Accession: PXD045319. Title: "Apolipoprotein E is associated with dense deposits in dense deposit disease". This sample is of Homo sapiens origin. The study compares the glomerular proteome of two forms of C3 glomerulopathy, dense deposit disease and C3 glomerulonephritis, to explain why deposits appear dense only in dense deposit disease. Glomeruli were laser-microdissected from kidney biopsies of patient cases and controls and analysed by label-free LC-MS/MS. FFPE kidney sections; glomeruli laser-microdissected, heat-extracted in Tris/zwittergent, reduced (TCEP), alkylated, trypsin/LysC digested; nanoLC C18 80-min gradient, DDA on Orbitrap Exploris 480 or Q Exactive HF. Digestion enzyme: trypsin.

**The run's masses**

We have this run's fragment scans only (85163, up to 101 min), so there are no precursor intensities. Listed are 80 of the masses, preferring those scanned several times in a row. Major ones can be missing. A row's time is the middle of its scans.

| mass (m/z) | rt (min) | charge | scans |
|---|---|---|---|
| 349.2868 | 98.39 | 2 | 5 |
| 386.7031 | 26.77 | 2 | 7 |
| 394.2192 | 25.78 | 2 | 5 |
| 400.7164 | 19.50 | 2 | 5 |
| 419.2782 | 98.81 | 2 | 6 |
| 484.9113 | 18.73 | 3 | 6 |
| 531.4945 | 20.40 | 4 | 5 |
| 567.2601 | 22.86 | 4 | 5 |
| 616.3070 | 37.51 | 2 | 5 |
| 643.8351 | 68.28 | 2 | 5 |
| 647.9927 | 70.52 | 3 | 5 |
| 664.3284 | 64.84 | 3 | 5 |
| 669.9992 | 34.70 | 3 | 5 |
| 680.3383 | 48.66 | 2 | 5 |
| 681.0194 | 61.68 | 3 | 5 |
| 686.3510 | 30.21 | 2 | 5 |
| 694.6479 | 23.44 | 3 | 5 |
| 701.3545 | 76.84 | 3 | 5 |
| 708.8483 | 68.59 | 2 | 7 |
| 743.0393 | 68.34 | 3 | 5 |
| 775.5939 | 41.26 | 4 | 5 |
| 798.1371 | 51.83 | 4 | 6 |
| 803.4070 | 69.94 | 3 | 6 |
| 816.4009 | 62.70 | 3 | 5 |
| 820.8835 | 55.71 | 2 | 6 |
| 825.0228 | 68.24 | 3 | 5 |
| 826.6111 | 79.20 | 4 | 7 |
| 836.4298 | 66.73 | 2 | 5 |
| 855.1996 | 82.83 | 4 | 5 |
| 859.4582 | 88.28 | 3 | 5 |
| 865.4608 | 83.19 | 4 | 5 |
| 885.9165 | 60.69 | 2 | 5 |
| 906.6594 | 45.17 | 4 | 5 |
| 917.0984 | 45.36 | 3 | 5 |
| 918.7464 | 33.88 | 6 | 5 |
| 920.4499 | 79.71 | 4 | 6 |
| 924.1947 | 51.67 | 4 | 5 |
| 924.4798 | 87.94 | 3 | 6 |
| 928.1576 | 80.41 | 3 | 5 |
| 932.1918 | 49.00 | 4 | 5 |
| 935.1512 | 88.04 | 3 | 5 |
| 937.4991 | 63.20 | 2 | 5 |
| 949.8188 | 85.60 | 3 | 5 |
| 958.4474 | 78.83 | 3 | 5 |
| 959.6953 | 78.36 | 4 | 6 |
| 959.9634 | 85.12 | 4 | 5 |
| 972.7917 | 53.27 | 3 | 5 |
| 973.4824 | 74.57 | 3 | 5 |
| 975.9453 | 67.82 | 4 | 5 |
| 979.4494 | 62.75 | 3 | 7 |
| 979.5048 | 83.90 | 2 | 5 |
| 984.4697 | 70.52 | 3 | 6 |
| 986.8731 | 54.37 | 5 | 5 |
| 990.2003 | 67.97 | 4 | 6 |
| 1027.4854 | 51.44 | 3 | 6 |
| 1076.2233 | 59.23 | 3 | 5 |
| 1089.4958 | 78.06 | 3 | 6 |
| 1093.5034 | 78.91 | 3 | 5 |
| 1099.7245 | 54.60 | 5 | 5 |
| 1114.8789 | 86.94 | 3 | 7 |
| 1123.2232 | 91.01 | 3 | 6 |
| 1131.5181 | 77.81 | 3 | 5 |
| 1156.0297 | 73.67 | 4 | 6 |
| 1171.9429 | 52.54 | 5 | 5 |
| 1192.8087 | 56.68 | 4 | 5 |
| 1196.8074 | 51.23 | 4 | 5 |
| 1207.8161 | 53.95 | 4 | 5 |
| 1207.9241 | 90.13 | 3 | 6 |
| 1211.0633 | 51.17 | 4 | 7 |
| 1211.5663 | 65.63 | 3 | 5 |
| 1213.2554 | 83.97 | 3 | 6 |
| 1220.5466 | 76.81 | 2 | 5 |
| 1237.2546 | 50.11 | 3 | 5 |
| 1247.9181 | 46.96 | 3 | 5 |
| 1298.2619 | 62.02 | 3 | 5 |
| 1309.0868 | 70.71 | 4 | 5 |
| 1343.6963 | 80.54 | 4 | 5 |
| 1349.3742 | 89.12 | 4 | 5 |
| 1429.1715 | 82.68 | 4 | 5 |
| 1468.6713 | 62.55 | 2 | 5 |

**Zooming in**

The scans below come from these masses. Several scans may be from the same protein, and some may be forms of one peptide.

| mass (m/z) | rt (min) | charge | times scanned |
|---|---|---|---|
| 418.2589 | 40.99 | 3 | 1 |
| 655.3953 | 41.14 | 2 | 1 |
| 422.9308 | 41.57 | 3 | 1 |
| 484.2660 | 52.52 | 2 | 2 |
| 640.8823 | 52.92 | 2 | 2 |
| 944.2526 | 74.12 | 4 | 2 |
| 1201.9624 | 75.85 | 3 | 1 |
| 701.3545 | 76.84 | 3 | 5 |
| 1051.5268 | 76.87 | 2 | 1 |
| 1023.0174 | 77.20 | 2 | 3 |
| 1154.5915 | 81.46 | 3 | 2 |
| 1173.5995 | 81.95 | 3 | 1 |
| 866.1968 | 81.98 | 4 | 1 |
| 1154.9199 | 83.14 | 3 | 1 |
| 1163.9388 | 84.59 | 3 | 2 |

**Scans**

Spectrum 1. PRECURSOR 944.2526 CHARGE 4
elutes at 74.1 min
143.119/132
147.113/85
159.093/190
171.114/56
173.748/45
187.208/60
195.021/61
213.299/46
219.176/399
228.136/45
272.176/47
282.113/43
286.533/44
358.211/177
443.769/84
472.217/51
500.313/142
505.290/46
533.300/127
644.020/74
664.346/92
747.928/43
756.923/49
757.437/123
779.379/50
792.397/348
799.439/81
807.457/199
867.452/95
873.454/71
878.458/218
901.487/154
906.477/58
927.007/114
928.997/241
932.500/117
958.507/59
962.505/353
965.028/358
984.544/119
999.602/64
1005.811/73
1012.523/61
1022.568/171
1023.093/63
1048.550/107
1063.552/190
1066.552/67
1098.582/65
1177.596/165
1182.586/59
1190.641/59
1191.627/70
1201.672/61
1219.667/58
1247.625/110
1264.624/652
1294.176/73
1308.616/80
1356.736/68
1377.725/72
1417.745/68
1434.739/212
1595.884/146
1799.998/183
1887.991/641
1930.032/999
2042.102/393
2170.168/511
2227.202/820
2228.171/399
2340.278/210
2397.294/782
Best candidate: unassigned

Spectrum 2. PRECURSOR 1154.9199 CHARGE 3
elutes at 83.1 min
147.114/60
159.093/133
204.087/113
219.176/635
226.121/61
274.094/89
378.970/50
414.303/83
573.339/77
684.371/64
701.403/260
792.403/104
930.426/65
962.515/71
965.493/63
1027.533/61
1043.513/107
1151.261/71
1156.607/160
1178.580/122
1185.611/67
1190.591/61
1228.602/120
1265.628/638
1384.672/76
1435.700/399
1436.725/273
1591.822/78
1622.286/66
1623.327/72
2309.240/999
Best candidate: QLQFALPDSLTTWEIQGVGISN(deam)TGIC(cam)VADTVK
Confidence in the match: fairly confident, 85%
Protein: Complement C5 (C5, P01031)
Identified fragments: y1 = 147.114, Imm-W = 159.093, b6-NH3 = 684.371, b6 = 701.403, y7 = 792.403, y9 = 962.515, y11 = 1178.580, y12 = 1265.628, y14 = 1435.700, y16 = 1591.822

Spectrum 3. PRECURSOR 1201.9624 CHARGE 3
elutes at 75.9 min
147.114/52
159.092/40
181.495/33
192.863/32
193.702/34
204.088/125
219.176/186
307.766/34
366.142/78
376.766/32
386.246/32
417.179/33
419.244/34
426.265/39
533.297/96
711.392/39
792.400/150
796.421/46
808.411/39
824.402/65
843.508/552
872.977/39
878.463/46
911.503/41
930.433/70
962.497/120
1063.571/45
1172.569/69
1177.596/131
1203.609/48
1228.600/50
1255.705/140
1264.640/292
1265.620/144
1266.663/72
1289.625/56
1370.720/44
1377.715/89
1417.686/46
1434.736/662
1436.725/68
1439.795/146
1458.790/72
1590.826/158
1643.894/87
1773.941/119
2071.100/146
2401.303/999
Best candidate: K(me)QLQFALPDSLTTWEIQGVGISNTGIC(cam)VADTVK
Confidence in the match: doubtful, 35%
Protein: Complement C5 (C5, P01031), if the peptide is right
Identified fragments: y1 = 147.114, Imm-W = 159.092, int(TWE) = 417.179, y5 = 533.297, y7 = 792.400, b7 = 843.508, b15-NH3^2 = 878.463, y9 = 962.497, y11 = 1177.596, b11 = 1255.705, y12 = 1264.640, y13 = 1377.715, y14 = 1434.736, b13-H2O = 1439.795, y16 = 1590.826, b14 = 1643.894, b18 = 2071.100

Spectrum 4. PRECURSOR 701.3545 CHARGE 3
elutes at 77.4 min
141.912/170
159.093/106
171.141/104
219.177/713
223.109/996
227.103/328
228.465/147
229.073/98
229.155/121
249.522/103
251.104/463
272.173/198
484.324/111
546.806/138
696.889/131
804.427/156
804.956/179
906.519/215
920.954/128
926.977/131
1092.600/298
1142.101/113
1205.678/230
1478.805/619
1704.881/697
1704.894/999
Best candidate: SYFPESWLWEVH(cam)LVPR
Confidence in the match: leaning, 65%
Competing matches: SYFPESWLWE(cam)VHLVPR (doubtful, 10%)
Protein: Complement C5 (C5, P01031), if the peptide is right
Identified fragments for the first candidate: Imm-W = 159.093, a2 = 223.109, int(PE) = 227.103, b2 = 251.104, y2 = 272.173, y4 = 484.324, y8^2 = 546.806, y12^2 = 804.427, y7 = 906.519, y8 = 1092.600, y9 = 1205.678, y11 = 1478.805, y13 = 1704.881

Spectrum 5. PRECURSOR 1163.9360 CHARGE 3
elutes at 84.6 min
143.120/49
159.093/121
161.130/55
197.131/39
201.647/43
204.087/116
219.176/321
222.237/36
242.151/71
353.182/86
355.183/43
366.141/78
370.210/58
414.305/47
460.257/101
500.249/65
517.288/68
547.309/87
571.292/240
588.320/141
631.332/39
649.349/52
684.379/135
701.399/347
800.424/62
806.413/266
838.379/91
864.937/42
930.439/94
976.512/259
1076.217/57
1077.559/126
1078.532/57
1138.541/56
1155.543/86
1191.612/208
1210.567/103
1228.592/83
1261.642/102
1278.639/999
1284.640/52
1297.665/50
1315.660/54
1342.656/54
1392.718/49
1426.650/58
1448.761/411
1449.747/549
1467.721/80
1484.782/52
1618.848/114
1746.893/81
Best candidate: no reliable match

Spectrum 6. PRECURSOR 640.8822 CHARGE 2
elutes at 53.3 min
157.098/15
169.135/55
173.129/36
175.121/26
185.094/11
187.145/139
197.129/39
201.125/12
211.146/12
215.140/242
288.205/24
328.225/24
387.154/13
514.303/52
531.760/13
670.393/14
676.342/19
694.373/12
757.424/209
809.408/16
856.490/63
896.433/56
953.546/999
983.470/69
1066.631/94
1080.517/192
Best candidate: TLLPVSK(fo)PEIR
Confidence in the match: fairly confident, 90%
Protein: Complement C5 (C5, P01031)
Identified fragments: y1 = 175.121, a2 = 187.145, b2-H2O = 197.129, int(LP) = 211.146, b2 = 215.140, y2 = 288.205, b3 = 328.225, y4 = 514.303, y5 = 670.393, y6 = 757.424, y7 = 856.490, y8 = 953.546, y9 = 1066.631

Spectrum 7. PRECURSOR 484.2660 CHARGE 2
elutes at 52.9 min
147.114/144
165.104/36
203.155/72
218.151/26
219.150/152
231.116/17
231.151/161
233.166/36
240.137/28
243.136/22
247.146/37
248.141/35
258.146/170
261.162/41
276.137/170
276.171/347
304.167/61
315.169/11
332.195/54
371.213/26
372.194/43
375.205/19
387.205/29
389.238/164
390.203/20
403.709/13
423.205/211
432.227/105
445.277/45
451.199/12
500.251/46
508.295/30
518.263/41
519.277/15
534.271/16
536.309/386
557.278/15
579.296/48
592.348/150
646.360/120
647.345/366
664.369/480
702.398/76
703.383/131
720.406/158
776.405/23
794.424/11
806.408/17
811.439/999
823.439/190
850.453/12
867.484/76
Best candidate: (cam)-VFQFLEK
Confidence in the match: fairly confident, 85%
Protein: Complement C5 (C5, P01031) (or a close relative)
Identified fragments: y1 = 147.114, int(FL-CO) = 233.166, int(LE) = 243.136, int(FQ-CO) = 248.141, y2-H2O = 258.146, int(FL) = 261.162, int(FQ) = 276.137, a2 = 276.171, b2 = 304.167, int(FLE-H2O) = 372.194, y3 = 389.238, int(FLE) = 390.203, int(FQF) = 423.205, b3 = 432.227, int(QFLE) = 518.263, y4 = 536.309, b4 = 579.296, y5-H2O = 646.360, y5-NH3 = 647.345, y5 = 664.369, y6 = 811.439

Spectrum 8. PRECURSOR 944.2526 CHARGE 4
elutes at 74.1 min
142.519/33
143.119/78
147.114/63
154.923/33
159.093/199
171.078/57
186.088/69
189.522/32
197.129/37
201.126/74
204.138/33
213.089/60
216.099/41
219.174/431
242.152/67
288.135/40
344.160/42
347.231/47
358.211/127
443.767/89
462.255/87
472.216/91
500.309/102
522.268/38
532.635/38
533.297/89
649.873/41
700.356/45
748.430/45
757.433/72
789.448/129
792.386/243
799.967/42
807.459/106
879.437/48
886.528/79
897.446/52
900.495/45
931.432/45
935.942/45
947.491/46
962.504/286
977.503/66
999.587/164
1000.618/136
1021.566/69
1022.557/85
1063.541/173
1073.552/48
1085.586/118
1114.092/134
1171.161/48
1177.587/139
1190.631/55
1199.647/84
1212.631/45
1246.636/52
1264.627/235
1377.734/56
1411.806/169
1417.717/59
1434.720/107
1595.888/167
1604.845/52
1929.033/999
Best candidate: unknown

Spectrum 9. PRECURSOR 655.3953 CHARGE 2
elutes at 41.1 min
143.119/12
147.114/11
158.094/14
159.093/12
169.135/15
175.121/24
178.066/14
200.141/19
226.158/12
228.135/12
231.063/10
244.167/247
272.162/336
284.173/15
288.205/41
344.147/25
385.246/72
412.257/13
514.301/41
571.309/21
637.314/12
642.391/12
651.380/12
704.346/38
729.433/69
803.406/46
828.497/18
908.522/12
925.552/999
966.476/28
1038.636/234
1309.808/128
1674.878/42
Against scan 6, the neutral mass is about 29.03 Da heavier. Shared peaks include scan 6's y1, y2 and y4.
Best candidate: (cam)-TLLPVSKPEIR
Confidence in the match: leaning, 65%
Protein: Complement C5 (C5, P01031), if the peptide is right
Identified fragments: y1-NH3 = 158.094, y1 = 175.121, int(KP) = 226.158, a2 = 244.167, b2 = 272.162, y2 = 288.205, b3 = 385.246, int(PVSK) = 412.257, y4 = 514.301, y5 = 642.391, y6 = 729.433, y7 = 828.497, y8-NH3 = 908.522, y8 = 925.552, y9 = 1038.636

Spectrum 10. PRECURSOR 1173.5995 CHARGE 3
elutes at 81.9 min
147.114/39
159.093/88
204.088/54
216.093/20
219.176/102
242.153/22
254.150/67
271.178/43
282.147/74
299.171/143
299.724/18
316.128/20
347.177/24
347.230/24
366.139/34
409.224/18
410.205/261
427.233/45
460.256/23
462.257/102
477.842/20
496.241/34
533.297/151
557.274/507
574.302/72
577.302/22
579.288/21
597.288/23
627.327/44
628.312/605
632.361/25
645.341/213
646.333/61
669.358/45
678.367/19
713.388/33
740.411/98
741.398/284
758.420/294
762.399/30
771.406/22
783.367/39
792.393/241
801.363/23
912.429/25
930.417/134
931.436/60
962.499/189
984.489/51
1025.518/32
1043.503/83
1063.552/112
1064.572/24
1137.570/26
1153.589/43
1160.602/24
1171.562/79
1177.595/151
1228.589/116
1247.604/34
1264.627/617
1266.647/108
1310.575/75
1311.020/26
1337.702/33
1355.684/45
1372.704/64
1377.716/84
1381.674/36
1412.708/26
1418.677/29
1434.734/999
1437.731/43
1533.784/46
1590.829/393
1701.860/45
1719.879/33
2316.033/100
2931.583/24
Best candidate: unknown

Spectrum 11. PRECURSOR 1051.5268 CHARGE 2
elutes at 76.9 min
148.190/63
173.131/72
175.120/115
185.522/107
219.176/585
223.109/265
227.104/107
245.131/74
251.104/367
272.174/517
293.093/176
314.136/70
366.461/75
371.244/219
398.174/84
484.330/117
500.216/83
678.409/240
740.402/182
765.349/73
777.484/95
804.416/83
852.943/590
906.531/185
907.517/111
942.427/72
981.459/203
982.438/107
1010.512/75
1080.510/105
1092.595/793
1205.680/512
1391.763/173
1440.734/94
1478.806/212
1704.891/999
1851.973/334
Best candidate: SYFPESWLWEVH(cam)LVPR
Confidence in the match: fairly confident, 90%
Protein: Complement C5 (C5, P01031)
Identified fragments: y1 = 175.120, a2 = 223.109, int(PE) = 227.104, int(FP) = 245.131, b2 = 251.104, y2 = 272.174, int(PES) = 314.136, y3 = 371.244, b3 = 398.174, y4 = 484.330, int(PESW) = 500.216, y5 = 678.409, y6 = 777.484, y12^2 = 804.416, y13^2 = 852.943, y7 = 906.531, y8 = 1092.595, y9 = 1205.680, y10 = 1391.763, y11 = 1478.806, y13 = 1704.891, y14 = 1851.973

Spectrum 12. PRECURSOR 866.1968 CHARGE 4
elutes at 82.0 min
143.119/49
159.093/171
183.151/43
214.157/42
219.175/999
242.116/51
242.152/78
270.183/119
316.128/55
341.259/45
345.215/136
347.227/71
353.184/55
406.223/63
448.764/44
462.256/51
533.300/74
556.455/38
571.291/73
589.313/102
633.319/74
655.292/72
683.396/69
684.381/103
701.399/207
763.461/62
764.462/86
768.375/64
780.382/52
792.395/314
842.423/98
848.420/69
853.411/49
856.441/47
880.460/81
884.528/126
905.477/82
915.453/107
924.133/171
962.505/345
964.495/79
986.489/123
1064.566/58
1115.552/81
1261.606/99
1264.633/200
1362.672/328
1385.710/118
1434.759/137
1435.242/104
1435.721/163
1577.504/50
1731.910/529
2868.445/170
Against scan 2, this peptide measures about 0.98 Da lighter. Shared peaks include that scan's b6, y7 and y9. Moved by the same mass: scan 2's y12 to 1264.633.
Best candidate: QLQFALPDSLTTWEIQGVGISNTGIC(cam)VADTVK
Confidence in the match: fairly confident, 90%
Protein: Complement C5 (C5, P01031)
Identified fragments: Imm-W = 159.093, a2 = 214.157, b2 = 242.152, int(VGI) = 270.183, y3 = 347.227, b3-NH3 = 353.184, y4 = 462.256, y5 = 533.300, b5-NH3 = 571.291, b6-H2O = 683.396, b6-NH3 = 684.381, b6 = 701.399, y7 = 792.395, y8 = 905.477, y9 = 962.505, y21-H2O^2 = 1115.552, y12 = 1264.633

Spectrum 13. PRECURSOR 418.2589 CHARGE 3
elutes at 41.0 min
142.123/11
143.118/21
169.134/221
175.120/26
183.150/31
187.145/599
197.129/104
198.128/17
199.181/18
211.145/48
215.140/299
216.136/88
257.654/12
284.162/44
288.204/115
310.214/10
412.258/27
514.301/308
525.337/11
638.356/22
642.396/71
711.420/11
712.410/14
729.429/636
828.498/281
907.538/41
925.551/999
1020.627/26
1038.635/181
Against scan 6, the neutral mass is about 27.99 Da lighter. Shared peaks include scan 6's b2, y1, y2 and y4. Moved by the same mass: scan 6's y5 to 642.396, y6 to 729.429, y7 to 828.498, y8 to 925.551, y9 to 1038.635.
Best candidate: TLLPVSKPEIR
Confidence in the match: confident, 99%
Protein: Complement C5 (C5, P01031)
Identified fragments: y1 = 175.120, int(LP-CO) = 183.150, a2 = 187.145, b2-H2O = 197.129, int(LP) = 211.145, b2 = 215.140, int(SK) = 216.136, y4^2 = 257.654, int(PVS) = 284.162, y2 = 288.204, b3-H2O = 310.214, parent-H2O^3 = 412.258, y4 = 514.301, int(PVSKPE) = 638.356, y5 = 642.396, y6-H2O = 711.420, y6 = 729.429, y7 = 828.498, y8-H2O = 907.538, y8 = 925.551, y9-H2O = 1020.627, y9 = 1038.635

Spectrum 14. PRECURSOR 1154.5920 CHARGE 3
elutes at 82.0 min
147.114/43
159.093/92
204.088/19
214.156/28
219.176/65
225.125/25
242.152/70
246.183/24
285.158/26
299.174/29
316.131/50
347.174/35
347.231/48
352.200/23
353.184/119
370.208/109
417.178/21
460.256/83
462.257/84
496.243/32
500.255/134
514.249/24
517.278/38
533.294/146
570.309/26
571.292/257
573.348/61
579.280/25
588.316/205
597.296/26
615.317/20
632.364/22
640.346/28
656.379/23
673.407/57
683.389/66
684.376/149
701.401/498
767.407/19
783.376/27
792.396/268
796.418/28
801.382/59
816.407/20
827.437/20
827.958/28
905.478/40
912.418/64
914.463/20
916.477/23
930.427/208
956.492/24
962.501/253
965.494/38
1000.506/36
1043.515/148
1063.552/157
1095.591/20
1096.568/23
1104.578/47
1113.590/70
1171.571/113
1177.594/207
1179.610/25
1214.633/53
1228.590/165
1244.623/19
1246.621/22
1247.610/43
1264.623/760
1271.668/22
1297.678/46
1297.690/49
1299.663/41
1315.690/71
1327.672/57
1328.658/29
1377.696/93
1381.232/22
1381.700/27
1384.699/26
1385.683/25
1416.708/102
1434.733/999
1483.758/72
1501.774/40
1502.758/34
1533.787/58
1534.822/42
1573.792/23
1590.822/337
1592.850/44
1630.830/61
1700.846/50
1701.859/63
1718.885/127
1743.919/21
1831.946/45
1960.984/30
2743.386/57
The same neutral mass as scan 12, at another charge and at about the same time. Recurring here: that scan's b6, y3, y4, y5, y7, y8, y9 and y12.
Best candidate: QLQFALPDSLTTWEIQGVGISNTGIC(cam)VADTVK
Confidence in the match: confident, 99%
Protein: Complement C5 (C5, P01031)
Identified fragments: y1 = 147.114, Imm-W = 159.093, a2 = 214.156, b2-NH3 = 225.125, b2 = 242.152, y2 = 246.183, int(QGV) = 285.158, int(IQG) = 299.174, int(WE) = 316.131, int(QFA) = 347.174, y3 = 347.231, b3-H2O = 352.200, b3-NH3 = 353.184, b3 = 370.208, int(TWE) = 417.178, int(LQFA) = 460.256, y4 = 462.257, b4-NH3 = 500.255, int(PDSLT) = 514.249, b4 = 517.278, y5 = 533.294, b5-H2O = 570.309, b5-NH3 = 571.292, b5 = 588.316, y6 = 632.364, a6 = 673.407, b6-H2O = 683.389, b6-NH3 = 684.376, b6 = 701.401, y15^2 = 767.407, y7 = 792.396, y8 = 905.478, y18^2 = 916.477, y9 = 962.501, b9 = 1000.506, y10 = 1063.552, b10-H2O = 1095.591, b10-NH3 = 1096.568, b10 = 1113.590, y11 = 1177.594, b11 = 1214.633, y12-H2O = 1246.621, y12-NH3 = 1247.610, y12 = 1264.623, b12-H2O = 1297.678, b12 = 1315.690, y13 = 1377.696, y14-H2O = 1416.708, y14 = 1434.733, b13-H2O = 1483.758, b13 = 1501.774, y15 = 1533.787, y16-NH3 = 1573.792, y16 = 1590.822, b14 = 1630.830, y17-H2O = 1700.846, y17-NH3 = 1701.859, y17 = 1718.885, b15 = 1743.919, y18 = 1831.946, y19 = 1960.984, y26-H2O = 2743.386

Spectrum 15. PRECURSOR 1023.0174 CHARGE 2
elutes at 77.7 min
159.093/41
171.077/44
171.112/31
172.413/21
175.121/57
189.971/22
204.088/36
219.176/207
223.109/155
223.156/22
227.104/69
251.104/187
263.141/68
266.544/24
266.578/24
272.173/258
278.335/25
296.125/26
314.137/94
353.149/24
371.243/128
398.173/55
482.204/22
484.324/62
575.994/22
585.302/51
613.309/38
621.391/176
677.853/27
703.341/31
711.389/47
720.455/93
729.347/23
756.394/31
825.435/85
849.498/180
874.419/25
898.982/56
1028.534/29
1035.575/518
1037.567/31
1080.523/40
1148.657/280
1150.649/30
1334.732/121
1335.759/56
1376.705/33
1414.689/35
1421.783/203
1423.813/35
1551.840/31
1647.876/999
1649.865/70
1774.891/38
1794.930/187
Compared with scan 11, this peptide measures about 57.02 Da lighter. The peaks in common include that scan's b2, b3, y1, y2, y3 and y4. Moved by the same mass: scan 11's y5 to 621.391, y6 to 720.455, y7 to 849.498, y8 to 1035.575, y9 to 1148.657.
Best candidate: SYFPESWLWEVHLVPR
Confidence in the match: confident, 99%
Protein: Complement C5 (C5, P01031)
Identified fragments: Imm-W = 159.093, y1 = 175.121, a2 = 223.109, int(PE) = 227.104, b2 = 251.104, y2 = 272.173, int(PES-H2O) = 296.125, int(PES) = 314.137, y3 = 371.243, b3 = 398.173, y4 = 484.324, y5 = 621.391, y11^2 = 711.389, y6 = 720.455, y7 = 849.498, y8 = 1035.575, y9 = 1148.657, y10 = 1334.732, y11 = 1421.783, y13 = 1647.876, y14 = 1794.930

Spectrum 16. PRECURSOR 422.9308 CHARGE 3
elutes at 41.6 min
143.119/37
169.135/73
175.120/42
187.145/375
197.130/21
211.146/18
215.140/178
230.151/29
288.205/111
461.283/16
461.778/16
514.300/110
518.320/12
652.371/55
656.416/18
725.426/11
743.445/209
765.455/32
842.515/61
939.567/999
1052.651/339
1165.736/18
Compared with scan 13, the neutral mass is about 14.02 Da heavier. The peaks in common include scan 13's b2, y1, y2 and y4. Moved by the same mass: that scan's y5 to 656.416, y6 to 743.445, y7 to 842.515, y8 to 939.567, y9 to 1052.651.
Best candidate: TLLPVSK(me)PEIR
Confidence in the match: fairly confident, 90%
Protein: Complement C5 (C5, P01031)
Identified fragments: y1 = 175.120, a2 = 187.145, b2-H2O = 197.130, int(LP) = 211.146, b2 = 215.140, int(SK(me)) = 230.151, y2 = 288.205, y8-H2O^2 = 461.283, y8-NH3^2 = 461.778, y4 = 514.300, y9-NH3^2 = 518.320, int(PVSK(me)PE) = 652.371, y5 = 656.416, y6 = 743.445, y7 = 842.515, y8 = 939.567, y9 = 1052.651, y10 = 1165.736

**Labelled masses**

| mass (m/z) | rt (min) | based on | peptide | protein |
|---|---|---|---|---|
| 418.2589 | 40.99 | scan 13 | TLLPVSKPEIR | C5 |
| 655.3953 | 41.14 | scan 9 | (cam)-TLLPVSKPEIR (uncertain) | C5, if the peptide is right |
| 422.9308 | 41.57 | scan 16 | TLLPVSK(me)PEIR | C5 |
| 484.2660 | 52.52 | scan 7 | (cam)-VFQFLEK | C5 (or a close relative) |
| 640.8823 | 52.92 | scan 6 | TLLPVSK(fo)PEIR | C5 |
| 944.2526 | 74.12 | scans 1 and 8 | no label | - |
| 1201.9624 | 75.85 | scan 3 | K(me)QLQFALPDSLTTWEIQGVGISNTGIC(cam)VADTVK (only a guess) | C5, if the peptide is right |
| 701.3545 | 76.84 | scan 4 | SYFPESWLWEVH(cam)LVPR (uncertain) | C5, if the peptide is right |
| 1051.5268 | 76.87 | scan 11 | SYFPESWLWEVH(cam)LVPR | C5 |
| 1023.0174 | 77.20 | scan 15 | SYFPESWLWEVHLVPR | C5 |
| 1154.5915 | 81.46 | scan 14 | QLQFALPDSLTTWEIQGVGISNTGIC(cam)VADTVK | C5 |
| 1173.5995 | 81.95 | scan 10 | no label | - |
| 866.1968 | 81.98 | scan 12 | QLQFALPDSLTTWEIQGVGISNTGIC(cam)VADTVK | C5 |
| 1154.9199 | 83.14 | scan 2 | QLQFALPDSLTTWEIQGVGISN(deam)TGIC(cam)VADTVK | C5 |
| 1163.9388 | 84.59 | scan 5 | no label | - |

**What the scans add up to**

- Scans 2, 6, 7, 11, 12, 13, 14, 15 and 16: 4 peptides of Complement C5 (C5, P01031). These scans cover residues 623-629, 756-782 and 785-816 of its 1676 residues. 1 of the peptides could also come from a close relative. Scans 3, 4 and 9 may belong here too.